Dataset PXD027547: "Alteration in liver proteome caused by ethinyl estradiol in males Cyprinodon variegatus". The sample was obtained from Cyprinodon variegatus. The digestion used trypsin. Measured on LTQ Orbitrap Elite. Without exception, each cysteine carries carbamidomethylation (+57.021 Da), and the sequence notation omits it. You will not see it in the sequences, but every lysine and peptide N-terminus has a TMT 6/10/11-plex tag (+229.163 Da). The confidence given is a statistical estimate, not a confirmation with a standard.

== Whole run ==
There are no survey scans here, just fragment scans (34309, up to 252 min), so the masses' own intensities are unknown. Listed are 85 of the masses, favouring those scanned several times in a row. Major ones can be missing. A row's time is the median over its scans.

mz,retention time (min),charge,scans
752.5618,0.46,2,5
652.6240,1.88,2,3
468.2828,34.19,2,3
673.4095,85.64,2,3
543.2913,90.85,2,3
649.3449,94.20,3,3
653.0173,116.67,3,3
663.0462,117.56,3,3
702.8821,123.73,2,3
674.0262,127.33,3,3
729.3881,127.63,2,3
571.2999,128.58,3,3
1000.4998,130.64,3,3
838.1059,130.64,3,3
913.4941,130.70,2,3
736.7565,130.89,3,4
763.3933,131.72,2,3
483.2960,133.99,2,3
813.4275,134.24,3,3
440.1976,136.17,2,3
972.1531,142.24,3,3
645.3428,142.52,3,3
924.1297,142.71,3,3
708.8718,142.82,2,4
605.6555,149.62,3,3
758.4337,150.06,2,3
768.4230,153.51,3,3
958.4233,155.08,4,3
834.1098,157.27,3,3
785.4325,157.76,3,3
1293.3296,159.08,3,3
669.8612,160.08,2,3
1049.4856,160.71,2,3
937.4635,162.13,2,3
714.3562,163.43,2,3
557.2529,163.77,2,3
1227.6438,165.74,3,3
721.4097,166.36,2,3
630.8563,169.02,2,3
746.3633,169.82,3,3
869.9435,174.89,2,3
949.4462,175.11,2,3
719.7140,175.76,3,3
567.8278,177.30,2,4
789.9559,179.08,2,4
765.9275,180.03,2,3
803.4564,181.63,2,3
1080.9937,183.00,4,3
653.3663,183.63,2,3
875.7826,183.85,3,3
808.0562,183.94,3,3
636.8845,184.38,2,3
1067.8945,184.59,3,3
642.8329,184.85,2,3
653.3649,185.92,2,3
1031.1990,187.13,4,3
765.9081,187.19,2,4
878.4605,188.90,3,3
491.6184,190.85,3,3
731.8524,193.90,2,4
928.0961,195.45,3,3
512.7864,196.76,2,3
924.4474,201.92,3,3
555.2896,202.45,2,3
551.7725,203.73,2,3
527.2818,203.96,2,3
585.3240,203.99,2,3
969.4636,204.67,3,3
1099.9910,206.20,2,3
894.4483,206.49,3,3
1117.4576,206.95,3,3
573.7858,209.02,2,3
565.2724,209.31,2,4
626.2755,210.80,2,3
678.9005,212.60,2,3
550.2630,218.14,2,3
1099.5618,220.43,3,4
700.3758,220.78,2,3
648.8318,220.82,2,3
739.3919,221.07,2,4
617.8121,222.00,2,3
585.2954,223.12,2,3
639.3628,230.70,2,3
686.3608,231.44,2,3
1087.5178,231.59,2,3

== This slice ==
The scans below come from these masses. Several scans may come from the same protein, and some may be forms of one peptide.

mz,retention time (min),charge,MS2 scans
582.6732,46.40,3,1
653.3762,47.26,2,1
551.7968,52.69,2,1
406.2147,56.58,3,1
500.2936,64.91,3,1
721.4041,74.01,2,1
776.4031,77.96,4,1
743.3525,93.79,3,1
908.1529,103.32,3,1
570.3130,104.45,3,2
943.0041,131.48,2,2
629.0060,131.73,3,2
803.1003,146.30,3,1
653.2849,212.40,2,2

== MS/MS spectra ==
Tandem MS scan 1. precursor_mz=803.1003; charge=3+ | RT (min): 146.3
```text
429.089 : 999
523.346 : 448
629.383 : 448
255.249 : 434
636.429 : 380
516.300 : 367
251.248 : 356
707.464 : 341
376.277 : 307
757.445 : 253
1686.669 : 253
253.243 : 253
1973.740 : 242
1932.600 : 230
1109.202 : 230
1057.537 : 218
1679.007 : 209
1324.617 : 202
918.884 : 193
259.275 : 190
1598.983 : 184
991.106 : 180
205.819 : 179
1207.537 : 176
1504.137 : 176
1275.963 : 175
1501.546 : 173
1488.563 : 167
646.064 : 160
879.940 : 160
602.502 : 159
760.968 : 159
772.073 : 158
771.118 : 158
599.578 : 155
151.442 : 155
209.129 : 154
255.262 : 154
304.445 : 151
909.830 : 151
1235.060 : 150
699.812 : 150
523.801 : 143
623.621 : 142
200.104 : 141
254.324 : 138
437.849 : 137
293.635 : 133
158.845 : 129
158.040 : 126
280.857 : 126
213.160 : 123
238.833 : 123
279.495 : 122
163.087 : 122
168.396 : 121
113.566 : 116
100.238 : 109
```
Peptide: QTGIQEGNIESDAQALFK (prob. 0.90)
Source protein: Annexin (A0A3Q2DYM4)
Assignments: y1 at 376.277, b3 at 516.300, y2 at 523.346, b4 at 629.383, y3 at 636.429, y4 at 707.464, b5 at 757.445

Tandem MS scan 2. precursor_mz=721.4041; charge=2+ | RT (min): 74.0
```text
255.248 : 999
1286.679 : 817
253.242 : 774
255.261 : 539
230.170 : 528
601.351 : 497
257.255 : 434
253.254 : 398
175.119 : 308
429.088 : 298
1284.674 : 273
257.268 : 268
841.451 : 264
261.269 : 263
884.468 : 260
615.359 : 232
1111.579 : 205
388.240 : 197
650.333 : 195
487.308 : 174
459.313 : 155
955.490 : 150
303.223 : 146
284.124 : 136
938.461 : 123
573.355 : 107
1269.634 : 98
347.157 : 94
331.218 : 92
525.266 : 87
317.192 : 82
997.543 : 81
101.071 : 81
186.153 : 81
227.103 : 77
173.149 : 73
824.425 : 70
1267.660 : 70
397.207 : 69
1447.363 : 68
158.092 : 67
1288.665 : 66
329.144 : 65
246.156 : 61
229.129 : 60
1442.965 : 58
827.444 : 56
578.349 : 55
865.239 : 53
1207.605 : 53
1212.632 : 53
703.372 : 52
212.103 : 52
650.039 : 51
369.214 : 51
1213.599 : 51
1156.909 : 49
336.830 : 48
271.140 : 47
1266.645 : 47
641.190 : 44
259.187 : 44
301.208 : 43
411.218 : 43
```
Peptide: TGVNPEGLQAAR (prob. 0.99)
Source protein: Solute carrier family 26 member 5 (A0A3Q2G8W5)
Assignments: immonium Q at 101.071, y1-NH3 at 158.092, y1 at 175.119, y2-NH3 at 229.129, cleaved tag at 230.170, y2 at 246.156, int GVN at 271.140, int PEG at 284.124, a1 at 303.223, y3 at 317.192, b1 at 331.218, b2 at 388.240, int PEGL at 397.207, a3 at 459.313, b3 at 487.308, int PEGLQ at 525.266, a4 at 573.355, b4 at 601.351, y6 at 615.359, y8-NH3 at 824.425, b6 at 827.444, y8 at 841.451, b7 at 884.468, y9-NH3 at 938.461, y9 at 955.490, b8 at 997.543, y11 at 1111.579

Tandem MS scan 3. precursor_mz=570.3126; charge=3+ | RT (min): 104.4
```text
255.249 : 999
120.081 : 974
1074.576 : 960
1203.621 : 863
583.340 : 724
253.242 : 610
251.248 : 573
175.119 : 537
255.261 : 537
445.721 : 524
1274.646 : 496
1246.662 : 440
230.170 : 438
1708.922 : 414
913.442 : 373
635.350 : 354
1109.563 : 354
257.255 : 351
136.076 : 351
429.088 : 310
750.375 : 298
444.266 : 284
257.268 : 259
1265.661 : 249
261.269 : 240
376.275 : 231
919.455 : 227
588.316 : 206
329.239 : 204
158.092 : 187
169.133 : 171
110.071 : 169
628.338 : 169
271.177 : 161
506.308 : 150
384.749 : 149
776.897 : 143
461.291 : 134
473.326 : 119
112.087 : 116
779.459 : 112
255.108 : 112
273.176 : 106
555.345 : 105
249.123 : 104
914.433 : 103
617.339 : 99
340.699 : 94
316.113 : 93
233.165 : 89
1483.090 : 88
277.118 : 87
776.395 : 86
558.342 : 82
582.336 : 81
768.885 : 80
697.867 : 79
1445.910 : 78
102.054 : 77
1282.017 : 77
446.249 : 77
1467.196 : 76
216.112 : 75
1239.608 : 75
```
Peptide: VDRPVYDEAFLR (prob. 0.99)
Source protein: Solute carrier family 26 member 5 (A0A3Q2G8W5)
Assignments: immonium E at 102.054, immonium R-NH3 at 112.087, immonium F at 120.081, immonium Y at 136.076, y1-NH3 at 158.092, y1 at 175.119, cleaved tag at 230.170, y2-NH3 at 271.177, int DEA at 316.113, b1 at 329.239, b4-NH3^2 at 340.699, b2 at 444.266, y4 at 506.308, b3-NH3 at 583.340, y5-H2O at 617.339, y5 at 635.350, y6 at 750.375, b5-NH3 at 779.459, y7 at 913.442, b7 at 1074.576, y9 at 1109.563, b8 at 1203.621, a9 at 1246.662, y10 at 1265.661, b9 at 1274.646, p at 1708.922

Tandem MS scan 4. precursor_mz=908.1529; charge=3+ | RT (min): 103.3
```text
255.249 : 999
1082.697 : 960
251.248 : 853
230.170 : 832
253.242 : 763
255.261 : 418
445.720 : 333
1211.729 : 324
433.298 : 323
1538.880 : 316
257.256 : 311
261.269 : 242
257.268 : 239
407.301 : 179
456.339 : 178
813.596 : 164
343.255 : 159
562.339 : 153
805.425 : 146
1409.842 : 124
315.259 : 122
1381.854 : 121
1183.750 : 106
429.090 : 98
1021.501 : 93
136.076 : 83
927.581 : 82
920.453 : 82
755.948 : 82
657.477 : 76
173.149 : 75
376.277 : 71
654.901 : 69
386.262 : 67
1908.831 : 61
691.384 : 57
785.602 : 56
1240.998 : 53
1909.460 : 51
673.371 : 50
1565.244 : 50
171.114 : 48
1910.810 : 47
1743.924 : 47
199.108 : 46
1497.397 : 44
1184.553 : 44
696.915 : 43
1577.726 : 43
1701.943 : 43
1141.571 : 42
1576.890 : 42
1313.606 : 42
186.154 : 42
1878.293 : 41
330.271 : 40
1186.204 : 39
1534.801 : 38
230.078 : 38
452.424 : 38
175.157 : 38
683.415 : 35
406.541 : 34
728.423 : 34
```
Peptide: LLKPGDEPTEYTDNEEGK (prob. 0.99)
Source protein: Membrane-associated progesterone receptor component 1 (A0A3Q2DRX0)
Assignments: immonium Y at 136.076, cleaved tag at 230.170, a1 at 315.259, b1 at 343.255, y1 at 376.277, b3^2 at 407.301, y2 at 433.298, b2 at 456.339, y3 at 562.339, b8^2 at 654.901, y4-H2O at 673.371, y4 at 691.384, b9-NH3^2 at 696.915, a3 at 785.602, y5 at 805.425, b3 at 813.596, y6 at 920.453, y7 at 1021.501, b6 at 1082.697, a7 at 1183.750, y8 at 1184.553, b7 at 1211.729, y9 at 1313.606, a9 at 1381.854, b9 at 1409.842, b10 at 1538.880, b11 at 1701.943

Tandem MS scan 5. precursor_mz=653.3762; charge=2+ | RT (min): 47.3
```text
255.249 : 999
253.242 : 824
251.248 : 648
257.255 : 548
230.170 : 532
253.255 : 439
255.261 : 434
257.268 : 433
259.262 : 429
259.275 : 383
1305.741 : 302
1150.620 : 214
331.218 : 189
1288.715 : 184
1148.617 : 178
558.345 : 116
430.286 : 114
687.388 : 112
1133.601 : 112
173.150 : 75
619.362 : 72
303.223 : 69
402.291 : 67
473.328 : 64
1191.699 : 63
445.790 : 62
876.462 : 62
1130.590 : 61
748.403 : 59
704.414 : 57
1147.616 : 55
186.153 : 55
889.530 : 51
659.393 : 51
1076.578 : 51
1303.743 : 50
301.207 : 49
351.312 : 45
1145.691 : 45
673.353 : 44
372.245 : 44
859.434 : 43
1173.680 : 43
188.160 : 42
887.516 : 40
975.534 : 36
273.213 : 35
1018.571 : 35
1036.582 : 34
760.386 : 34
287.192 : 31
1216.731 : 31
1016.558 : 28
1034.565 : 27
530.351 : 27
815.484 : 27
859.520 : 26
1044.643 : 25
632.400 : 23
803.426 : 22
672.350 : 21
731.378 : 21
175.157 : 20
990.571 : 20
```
Peptide: TVQEKEN (prob. 0.90)
Source protein: Large ribosomal subunit protein uL2 (A0A3Q2GL56)
Assignments: cleaved tag at 230.170, a1 at 303.223, b1 at 331.218, a2 at 402.291, b2 at 430.286, a3 at 530.351, b3 at 558.345, y3 at 619.362, a4 at 659.393, b4 at 687.388, y4-NH3 at 731.378, y4 at 748.403, y5-NH3 at 859.434, y5 at 876.462, y6 at 975.534, b5 at 1044.643, a6 at 1145.691, b6 at 1173.680, p at 1305.741

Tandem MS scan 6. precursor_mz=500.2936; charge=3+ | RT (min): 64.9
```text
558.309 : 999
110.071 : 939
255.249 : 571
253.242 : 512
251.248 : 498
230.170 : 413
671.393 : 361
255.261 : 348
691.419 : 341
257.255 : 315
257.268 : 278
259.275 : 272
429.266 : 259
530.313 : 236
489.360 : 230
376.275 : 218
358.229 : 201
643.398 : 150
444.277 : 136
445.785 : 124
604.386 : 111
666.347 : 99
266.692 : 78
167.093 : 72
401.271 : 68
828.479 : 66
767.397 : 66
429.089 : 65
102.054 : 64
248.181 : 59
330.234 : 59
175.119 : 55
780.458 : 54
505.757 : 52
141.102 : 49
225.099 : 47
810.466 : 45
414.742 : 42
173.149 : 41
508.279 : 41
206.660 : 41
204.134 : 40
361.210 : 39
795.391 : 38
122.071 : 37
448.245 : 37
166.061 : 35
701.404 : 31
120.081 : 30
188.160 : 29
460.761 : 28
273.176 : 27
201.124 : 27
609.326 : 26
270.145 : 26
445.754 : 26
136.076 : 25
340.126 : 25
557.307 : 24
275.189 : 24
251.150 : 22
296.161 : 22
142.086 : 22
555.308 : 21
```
Peptide: QAELHSDLK (prob. 0.99)
Source protein: Low density lipoprotein receptor-related protein associated protein 1 (A0A3Q2E5P7)
Assignments: immonium E at 102.054, immonium H at 110.071, int HS at 225.099, cleaved tag at 230.170, int LH at 251.150, a1 at 330.234, int HSD at 340.126, b1 at 358.229, y1 at 376.275, a2 at 401.271, y5^2 at 414.742, b2 at 429.266, b6^2 at 448.245, y2 at 489.360, b7^2 at 505.757, a3 at 530.313, b3 at 558.309, y3 at 604.386, a4 at 643.398, b4 at 671.393, y4 at 691.419, y5-H2O at 810.466, y5 at 828.479

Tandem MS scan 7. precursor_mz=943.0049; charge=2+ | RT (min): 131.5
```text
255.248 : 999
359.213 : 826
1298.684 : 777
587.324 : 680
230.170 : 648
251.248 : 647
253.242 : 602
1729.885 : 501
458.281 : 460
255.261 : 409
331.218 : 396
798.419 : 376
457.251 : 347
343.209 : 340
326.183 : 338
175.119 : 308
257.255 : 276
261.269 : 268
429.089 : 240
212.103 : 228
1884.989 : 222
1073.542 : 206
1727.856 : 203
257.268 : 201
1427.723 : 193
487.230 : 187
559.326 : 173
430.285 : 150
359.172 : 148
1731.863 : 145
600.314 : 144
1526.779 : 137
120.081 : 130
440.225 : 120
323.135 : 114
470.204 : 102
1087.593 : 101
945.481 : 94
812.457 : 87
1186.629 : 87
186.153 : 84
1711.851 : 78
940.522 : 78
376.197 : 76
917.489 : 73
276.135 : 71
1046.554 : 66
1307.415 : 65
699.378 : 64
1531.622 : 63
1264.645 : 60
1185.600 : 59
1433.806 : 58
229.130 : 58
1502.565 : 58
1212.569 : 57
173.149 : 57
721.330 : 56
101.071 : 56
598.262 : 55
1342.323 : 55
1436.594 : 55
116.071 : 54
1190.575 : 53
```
Peptide: EVEPNFQLLENPAR (prob. 0.99)
Source protein: 26S proteasome non-ATPase regulatory subunit 1 (A0A3Q2E1T3)
Assignments: immonium Q at 101.071, immonium F at 120.081, y1 at 175.119, int PN at 212.103, y2-NH3 at 229.130, cleaved tag at 230.170, int FQ at 276.135, y3-NH3 at 326.183, a1 at 331.218, y3 at 343.209, int PNF at 359.172, b1 at 359.213, a2 at 430.285, y4-NH3 at 440.225, y4 at 457.251, b2 at 458.281, int PNFQ at 487.230, a3 at 559.326, b3 at 587.324, int PNFQL at 600.314, y6 at 699.378, b5 at 798.419, y7 at 812.457, a6 at 917.489, y8 at 940.522, b6 at 945.481, b7 at 1073.542, y9 at 1087.593, b8 at 1186.629, y11 at 1298.684, y12 at 1427.723, y13 at 1526.779, p at 1884.989

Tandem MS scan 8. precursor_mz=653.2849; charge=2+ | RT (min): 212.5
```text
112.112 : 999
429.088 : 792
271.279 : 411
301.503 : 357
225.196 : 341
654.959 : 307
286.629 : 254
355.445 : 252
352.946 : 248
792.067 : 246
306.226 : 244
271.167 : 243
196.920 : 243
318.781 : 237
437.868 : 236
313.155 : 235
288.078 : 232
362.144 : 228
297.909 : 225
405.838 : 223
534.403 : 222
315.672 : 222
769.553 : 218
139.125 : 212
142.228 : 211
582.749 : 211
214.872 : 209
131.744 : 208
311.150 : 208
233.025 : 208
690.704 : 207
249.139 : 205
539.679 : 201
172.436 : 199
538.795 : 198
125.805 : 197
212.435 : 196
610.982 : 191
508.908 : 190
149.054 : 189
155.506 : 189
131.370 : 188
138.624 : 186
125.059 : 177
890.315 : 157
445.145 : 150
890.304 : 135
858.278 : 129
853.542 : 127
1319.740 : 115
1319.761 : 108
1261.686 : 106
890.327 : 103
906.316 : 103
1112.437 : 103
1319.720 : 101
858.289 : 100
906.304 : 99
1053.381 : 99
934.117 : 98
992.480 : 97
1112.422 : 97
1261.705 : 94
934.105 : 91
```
Peptide: not identified

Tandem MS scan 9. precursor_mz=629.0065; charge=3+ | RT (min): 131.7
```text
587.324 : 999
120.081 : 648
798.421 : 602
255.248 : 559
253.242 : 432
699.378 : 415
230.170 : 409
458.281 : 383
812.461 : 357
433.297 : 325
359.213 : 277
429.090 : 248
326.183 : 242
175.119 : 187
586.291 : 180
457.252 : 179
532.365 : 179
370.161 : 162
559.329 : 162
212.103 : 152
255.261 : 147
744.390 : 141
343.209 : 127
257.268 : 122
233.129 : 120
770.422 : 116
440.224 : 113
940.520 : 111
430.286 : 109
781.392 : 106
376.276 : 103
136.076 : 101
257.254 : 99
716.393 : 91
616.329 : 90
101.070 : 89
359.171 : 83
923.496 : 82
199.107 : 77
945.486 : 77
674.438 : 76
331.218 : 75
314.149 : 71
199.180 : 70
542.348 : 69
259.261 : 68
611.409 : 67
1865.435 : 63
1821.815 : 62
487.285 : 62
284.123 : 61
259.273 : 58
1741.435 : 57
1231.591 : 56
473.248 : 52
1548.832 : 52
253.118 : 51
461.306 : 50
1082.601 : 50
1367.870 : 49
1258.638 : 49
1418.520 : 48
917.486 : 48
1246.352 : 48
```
Same neutral mass as scan 7, at another charge and at about the same time. Recurring here: scan 7's b5, b6, y1, y3, y4, y6, y7 and y8.
Peptide: EVEPNFQLLENPAR (prob. 0.99)
Source protein: 26S proteasome non-ATPase regulatory subunit 1 (A0A3Q2E1T3)
Assignments: immonium Q at 101.070, immonium F at 120.081, y1 at 175.119, int PN at 212.103, cleaved tag at 230.170, y3-NH3 at 326.183, a1 at 331.218, y3 at 343.209, int PNF at 359.171, b1 at 359.213, a2 at 430.286, y4-NH3 at 440.224, y4 at 457.252, b2 at 458.281, a3 at 559.329, y5 at 586.291, b3 at 587.324, y6 at 699.378, a5 at 770.422, b5-NH3 at 781.392, b5 at 798.421, y7 at 812.461, a6 at 917.486, y8-NH3 at 923.496, y8 at 940.520, b6 at 945.486

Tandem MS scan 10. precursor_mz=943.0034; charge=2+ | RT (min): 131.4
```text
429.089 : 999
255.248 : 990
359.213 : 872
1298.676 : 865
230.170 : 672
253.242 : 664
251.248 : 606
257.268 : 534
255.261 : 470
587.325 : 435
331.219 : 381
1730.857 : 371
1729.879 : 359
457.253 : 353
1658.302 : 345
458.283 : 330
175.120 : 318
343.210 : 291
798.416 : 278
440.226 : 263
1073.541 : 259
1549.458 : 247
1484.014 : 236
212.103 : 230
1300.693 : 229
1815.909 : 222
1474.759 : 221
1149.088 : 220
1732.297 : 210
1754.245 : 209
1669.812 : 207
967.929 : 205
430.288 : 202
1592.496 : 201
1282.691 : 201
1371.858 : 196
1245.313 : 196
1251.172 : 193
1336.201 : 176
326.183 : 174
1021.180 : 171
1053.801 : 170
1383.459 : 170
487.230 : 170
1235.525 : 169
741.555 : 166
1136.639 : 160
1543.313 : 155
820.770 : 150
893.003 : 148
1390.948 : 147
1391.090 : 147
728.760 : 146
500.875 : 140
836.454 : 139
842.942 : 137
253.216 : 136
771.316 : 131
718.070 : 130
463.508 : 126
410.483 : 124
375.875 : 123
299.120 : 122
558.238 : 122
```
The same precursor as scan 7 and at about the same time. The peaks in common include that scan's b2, b3, b5, b7, y1, y3, y4 and y11.
Peptide: EVEPNFQLLENPAR (prob. 0.99)
Source protein: 26S proteasome non-ATPase regulatory subunit 1 (A0A3Q2E1T3)
Assignments: y1 at 175.120, cleaved tag at 230.170, y3-NH3 at 326.183, a1 at 331.219, y3 at 343.210, b1 at 359.213, a2 at 430.288, y4-NH3 at 440.226, y4 at 457.253, b2 at 458.283, int PNFQ at 487.230, b3 at 587.325, b5 at 798.416, b7 at 1073.541, b9-NH3 at 1282.691, y11 at 1298.676

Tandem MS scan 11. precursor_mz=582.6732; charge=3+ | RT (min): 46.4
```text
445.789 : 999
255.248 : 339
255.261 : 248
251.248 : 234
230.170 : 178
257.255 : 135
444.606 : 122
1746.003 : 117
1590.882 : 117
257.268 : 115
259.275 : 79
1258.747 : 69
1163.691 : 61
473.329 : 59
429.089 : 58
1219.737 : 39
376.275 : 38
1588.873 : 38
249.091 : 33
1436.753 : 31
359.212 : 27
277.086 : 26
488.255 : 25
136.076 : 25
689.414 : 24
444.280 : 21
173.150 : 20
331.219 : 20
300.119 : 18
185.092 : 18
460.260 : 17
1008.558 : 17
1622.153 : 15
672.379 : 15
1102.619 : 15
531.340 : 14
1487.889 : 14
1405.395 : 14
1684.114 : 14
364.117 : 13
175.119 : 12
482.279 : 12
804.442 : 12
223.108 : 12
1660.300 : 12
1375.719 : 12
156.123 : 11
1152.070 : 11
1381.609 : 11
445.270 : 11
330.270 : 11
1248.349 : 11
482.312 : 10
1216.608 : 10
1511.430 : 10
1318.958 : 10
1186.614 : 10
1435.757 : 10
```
Peptide: EEPKDQNAK (prob. 0.80) / something else (prob. 0.20)
Source protein: 26S proteasome non-ATPase regulatory subunit 1 (A0A3Q2E1T3), if the peptide is right
Assignments: cleaved tag at 230.170, a1 at 331.219, b1 at 359.212, y1 at 376.275, a2 at 460.260, b2 at 488.255, y4 at 689.414, y5 at 804.442, y7 at 1258.747, p at 1746.003

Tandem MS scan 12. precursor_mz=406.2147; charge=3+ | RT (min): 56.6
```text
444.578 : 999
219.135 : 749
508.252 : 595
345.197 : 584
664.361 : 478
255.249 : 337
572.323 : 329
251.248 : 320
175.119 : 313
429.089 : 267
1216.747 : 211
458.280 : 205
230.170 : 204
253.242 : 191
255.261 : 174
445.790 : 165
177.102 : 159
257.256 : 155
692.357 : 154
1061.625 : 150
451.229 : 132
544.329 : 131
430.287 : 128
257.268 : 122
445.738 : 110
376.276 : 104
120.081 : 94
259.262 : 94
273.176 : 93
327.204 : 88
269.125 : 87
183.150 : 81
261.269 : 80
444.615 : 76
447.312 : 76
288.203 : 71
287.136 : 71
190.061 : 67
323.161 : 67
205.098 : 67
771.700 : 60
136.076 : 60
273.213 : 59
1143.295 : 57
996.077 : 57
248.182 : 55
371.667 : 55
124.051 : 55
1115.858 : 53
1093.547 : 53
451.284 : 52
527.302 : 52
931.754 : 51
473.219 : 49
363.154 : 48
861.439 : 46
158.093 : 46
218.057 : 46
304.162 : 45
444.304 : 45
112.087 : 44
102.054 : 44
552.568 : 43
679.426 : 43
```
Peptide: DLNHGFER (prob. 0.99)
Source protein: Low density lipoprotein receptor-related protein associated protein 1 (A0A3Q2E5P7)
Assignments: immonium E at 102.054, immonium R-NH3 at 112.087, immonium F at 120.081, y1-NH3 at 158.093, y1 at 175.119, cleaved tag at 230.170, y2-NH3 at 287.136, y2 at 304.162, y5^2 at 323.161, b1 at 345.197, y6-NH3^2 at 371.667, a2 at 430.287, y3 at 451.229, b2 at 458.280, y4 at 508.252, a3 at 544.329, b3 at 572.323, b4-NH3 at 692.357

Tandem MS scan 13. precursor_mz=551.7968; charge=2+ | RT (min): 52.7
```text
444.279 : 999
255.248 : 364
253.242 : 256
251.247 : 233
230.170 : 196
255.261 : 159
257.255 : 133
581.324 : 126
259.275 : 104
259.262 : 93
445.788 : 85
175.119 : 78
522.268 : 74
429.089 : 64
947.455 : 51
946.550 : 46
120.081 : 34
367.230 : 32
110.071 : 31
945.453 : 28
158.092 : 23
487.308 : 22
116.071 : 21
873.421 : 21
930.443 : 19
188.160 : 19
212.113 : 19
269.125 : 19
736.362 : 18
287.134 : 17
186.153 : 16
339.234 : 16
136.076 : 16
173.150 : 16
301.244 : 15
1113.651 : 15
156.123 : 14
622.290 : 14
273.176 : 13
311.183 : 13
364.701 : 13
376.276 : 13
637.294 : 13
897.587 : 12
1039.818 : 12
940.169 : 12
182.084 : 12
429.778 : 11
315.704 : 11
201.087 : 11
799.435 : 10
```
Peptide: HVDFAER (prob. 0.90)
Source protein: Large ribosomal subunit protein uL2 (A0A3Q2GL56)
Assignments: immonium H at 110.071, immonium F at 120.081, y1-NH3 at 158.092, y1 at 175.119, cleaved tag at 230.170, y2-NH3 at 287.134, a1 at 339.234, b4^2 at 364.701, b1 at 367.230, y4 at 522.268, b3 at 581.324, y5 at 637.294, y6 at 736.362, b5 at 799.435

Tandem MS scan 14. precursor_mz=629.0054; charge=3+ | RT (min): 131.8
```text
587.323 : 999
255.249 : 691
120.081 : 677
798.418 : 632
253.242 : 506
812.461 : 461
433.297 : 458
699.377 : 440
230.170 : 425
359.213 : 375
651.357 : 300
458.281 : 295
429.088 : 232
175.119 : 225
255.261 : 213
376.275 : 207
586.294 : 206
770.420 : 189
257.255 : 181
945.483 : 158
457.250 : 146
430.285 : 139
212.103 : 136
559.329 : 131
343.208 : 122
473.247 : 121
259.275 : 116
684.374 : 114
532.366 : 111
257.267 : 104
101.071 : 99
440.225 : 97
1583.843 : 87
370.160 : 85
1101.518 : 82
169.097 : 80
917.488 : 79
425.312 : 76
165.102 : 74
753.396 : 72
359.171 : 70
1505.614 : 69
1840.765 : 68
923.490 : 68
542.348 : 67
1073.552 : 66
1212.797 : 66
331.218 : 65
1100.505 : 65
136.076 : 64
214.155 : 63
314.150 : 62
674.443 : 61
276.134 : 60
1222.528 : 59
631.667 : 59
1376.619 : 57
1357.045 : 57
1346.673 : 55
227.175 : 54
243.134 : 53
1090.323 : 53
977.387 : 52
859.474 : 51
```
The same neutral mass as scan 7, at another charge and at about the same time. The peaks in common include that scan's b5, b6, b7, y1, y3, y4, y6 and y7.
Peptide: EVEPNFQLLENPAR (prob. 0.99)
Source protein: 26S proteasome non-ATPase regulatory subunit 1 (A0A3Q2E1T3)
Assignments: immonium Q at 101.071, immonium F at 120.081, int PA at 169.097, y1 at 175.119, int PN at 212.103, int LL at 227.175, cleaved tag at 230.170, int LE at 243.134, int FQ at 276.134, a1 at 331.218, y3 at 343.208, int PNF at 359.171, b1 at 359.213, a2 at 430.285, y4-NH3 at 440.225, y4 at 457.250, b2 at 458.281, a3 at 559.329, y5 at 586.294, b3 at 587.323, b4 at 684.374, y6 at 699.377, a5 at 770.420, b5 at 798.418, y7 at 812.461, a6 at 917.488, y8-NH3 at 923.490, b6 at 945.483, b7 at 1073.552

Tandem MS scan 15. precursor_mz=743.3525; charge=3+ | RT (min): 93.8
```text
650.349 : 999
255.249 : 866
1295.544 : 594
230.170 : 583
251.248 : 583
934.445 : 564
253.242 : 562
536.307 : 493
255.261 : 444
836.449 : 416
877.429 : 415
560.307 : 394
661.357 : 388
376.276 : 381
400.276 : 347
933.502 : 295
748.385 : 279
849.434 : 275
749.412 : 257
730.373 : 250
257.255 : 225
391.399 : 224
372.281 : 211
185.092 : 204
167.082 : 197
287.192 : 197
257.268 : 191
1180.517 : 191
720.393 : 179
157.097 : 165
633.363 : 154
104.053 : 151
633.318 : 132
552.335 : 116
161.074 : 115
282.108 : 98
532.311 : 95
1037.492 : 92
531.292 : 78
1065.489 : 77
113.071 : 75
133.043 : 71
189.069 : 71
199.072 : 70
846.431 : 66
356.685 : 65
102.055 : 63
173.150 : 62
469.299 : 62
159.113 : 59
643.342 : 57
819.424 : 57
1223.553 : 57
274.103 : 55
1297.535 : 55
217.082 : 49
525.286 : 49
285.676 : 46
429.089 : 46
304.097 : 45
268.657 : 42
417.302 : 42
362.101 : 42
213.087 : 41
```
Peptide: GICTSEGMDDPSVNCK (prob. 0.99)
Source protein: Alpha-2-HS-glycoprotein 2 (A0A3Q2DWT3)
Assignments: immonium E at 102.055, immonium M at 104.053, immonium C(cam) at 133.043, int PS-CO at 157.097, int GM-CO at 161.074, int PS-H2O at 167.082, int PS at 185.092, int GM at 189.069, int SE-H2O at 199.072, int DP at 213.087, int SE at 217.082, cleaved tag at 230.170, y2^2 at 268.657, int SEG at 274.103, b1 at 287.192, int GMD at 304.097, int MDD at 362.101, a2 at 372.281, y1 at 376.276, b2 at 400.276, a3 at 532.311, y2 at 536.307, b3 at 560.307, y3-NH3 at 633.318, a4 at 633.363, b4-H2O at 643.342, y3 at 650.349, b4 at 661.357, a5 at 720.393, b5-H2O at 730.373, b5 at 748.385, y4 at 749.412, y5-NH3 at 819.424, y5 at 836.449, a6 at 849.434, b6 at 877.429, y6 at 933.502, b7 at 934.445, a8 at 1037.492, b8 at 1065.489, b9 at 1180.517, b10 at 1295.544

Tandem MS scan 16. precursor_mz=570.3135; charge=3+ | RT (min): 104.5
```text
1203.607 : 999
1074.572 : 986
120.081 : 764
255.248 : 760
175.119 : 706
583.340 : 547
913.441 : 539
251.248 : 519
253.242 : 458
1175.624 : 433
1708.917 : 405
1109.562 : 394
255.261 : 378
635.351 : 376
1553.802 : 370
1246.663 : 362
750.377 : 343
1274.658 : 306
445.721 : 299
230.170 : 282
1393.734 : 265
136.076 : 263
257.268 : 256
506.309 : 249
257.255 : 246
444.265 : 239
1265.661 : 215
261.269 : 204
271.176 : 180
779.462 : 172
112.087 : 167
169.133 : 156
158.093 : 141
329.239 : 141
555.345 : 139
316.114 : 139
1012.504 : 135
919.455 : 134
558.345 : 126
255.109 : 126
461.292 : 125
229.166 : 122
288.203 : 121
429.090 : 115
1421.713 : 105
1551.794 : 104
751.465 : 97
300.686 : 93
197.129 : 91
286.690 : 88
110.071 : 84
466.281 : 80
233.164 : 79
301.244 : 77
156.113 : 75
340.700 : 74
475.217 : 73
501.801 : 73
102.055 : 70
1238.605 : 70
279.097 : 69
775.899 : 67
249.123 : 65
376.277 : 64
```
The same precursor as scan 3 and at about the same time. Shared peaks include that scan's b9, y1, y4, y5, y6, y7, y9 and y10.
Peptide: VDRPVYDEAFLR (prob. 0.99)
Source protein: Solute carrier family 26 member 5 (A0A3Q2G8W5)
Assignments: immonium E at 102.055, immonium R-NH3 at 112.087, immonium F at 120.081, immonium Y at 136.076, y1-NH3 at 158.093, int PV-CO at 169.133, y1 at 175.119, int PV at 197.129, cleaved tag at 230.170, y2-NH3 at 271.176, int YD at 279.097, y2 at 288.203, b3^2 at 300.686, a1 at 301.244, int DEA at 316.114, b1 at 329.239, b4-NH3^2 at 340.700, b2 at 444.265, int PVYD at 475.217, y4 at 506.309, b3-NH3 at 583.340, y5 at 635.351, y6 at 750.377, b5-NH3 at 779.462, y7 at 913.441, y8 at 1012.504, b7 at 1074.572, y9 at 1109.562, a9 at 1246.663, y10 at 1265.661, b9 at 1274.658, a10 at 1393.734, b10 at 1421.713, p at 1708.917

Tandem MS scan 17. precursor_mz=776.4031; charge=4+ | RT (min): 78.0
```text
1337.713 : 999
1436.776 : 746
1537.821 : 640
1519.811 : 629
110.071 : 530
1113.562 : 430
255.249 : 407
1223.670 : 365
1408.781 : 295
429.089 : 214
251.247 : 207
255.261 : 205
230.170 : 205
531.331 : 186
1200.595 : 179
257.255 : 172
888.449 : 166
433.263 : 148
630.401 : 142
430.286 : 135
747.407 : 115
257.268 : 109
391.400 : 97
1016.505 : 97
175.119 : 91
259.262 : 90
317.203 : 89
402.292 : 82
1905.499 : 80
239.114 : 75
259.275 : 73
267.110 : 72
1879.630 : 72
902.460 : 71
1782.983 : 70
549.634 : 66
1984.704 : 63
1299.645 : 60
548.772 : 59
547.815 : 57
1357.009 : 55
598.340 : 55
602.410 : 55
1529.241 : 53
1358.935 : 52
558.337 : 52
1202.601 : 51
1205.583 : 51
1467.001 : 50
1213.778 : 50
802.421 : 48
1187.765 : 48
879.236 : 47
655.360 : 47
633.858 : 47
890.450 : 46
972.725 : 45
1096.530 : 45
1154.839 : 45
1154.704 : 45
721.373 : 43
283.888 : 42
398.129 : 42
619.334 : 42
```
Peptide: YKDQTENVTHEVSPQSNEVQGVR (prob. 0.99)
Source protein: Solute carrier family 26 member 5 (A0A3Q2G8W5)
Assignments: immonium H at 110.071, y1 at 175.119, cleaved tag at 230.170, int TH at 239.114, int HE at 267.110, b3^2 at 433.263, b5^2 at 547.815, y10-NH3^2 at 548.772, y5 at 558.337, y8 at 888.449, b11^2 at 902.460, y9 at 1016.505, y10-NH3 at 1096.530, y10 at 1113.562, y11 at 1200.595, b6 at 1223.670, y12 at 1299.645, b7 at 1337.713, a8 at 1408.781, b8 at 1436.776, b9-H2O at 1519.811, b9 at 1537.821

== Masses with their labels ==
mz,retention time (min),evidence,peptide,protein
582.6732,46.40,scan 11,EEPKDQNAK (uncertain),"26S proteasome non-ATPase regulatory subunit 1 (A0A3Q2E1T3), if the peptide is right"
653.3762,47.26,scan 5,TVQEKEN,Large ribosomal subunit protein uL2 (A0A3Q2GL56)
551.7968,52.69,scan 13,HVDFAER,Large ribosomal subunit protein uL2 (A0A3Q2GL56)
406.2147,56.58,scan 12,DLNHGFER,Low density lipoprotein receptor-related protein associated protein 1 (A0A3Q2E5P7)
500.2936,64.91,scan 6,QAELHSDLK,Low density lipoprotein receptor-related protein associated protein 1 (A0A3Q2E5P7)
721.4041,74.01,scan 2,TGVNPEGLQAAR,Solute carrier family 26 member 5 (A0A3Q2G8W5)
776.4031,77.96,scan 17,YKDQTENVTHEVSPQSNEVQGVR,Solute carrier family 26 member 5 (A0A3Q2G8W5)
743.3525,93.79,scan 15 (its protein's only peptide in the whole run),GICTSEGMDDPSVNCK,Alpha-2-HS-glycoprotein 2 (A0A3Q2DWT3) (rests on one peptide)
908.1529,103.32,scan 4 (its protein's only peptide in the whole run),LLKPGDEPTEYTDNEEGK,Membrane-associated progesterone receptor component 1 (A0A3Q2DRX0) (rests on one peptide)
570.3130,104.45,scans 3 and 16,VDRPVYDEAFLR,Solute carrier family 26 member 5 (A0A3Q2G8W5)
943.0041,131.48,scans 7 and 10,EVEPNFQLLENPAR,26S proteasome non-ATPase regulatory subunit 1 (A0A3Q2E1T3)
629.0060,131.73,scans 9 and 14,EVEPNFQLLENPAR,26S proteasome non-ATPase regulatory subunit 1 (A0A3Q2E1T3)
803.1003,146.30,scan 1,QTGIQEGNIESDAQALFK,Annexin (A0A3Q2DYM4)
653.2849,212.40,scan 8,unknown,-

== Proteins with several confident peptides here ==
- Scans 2, 3, 16 and 17: 3 peptides of Solute carrier family 26 member 5 (A0A3Q2G8W5). These scans cover residues 23-34, 570-581 and 605-627 of its 740 residues.
- Scans 5 and 13: 2 peptides of Large ribosomal subunit protein uL2 (A0A3Q2GL56). These scans cover residues 31-37 and 251-257 of its 257 residues.
- Scans 6 and 12: 2 peptides of Low density lipoprotein receptor-related protein associated protein 1 (A0A3Q2E5P7). These scans cover residues 94-102 and 250-257 of its 379 residues.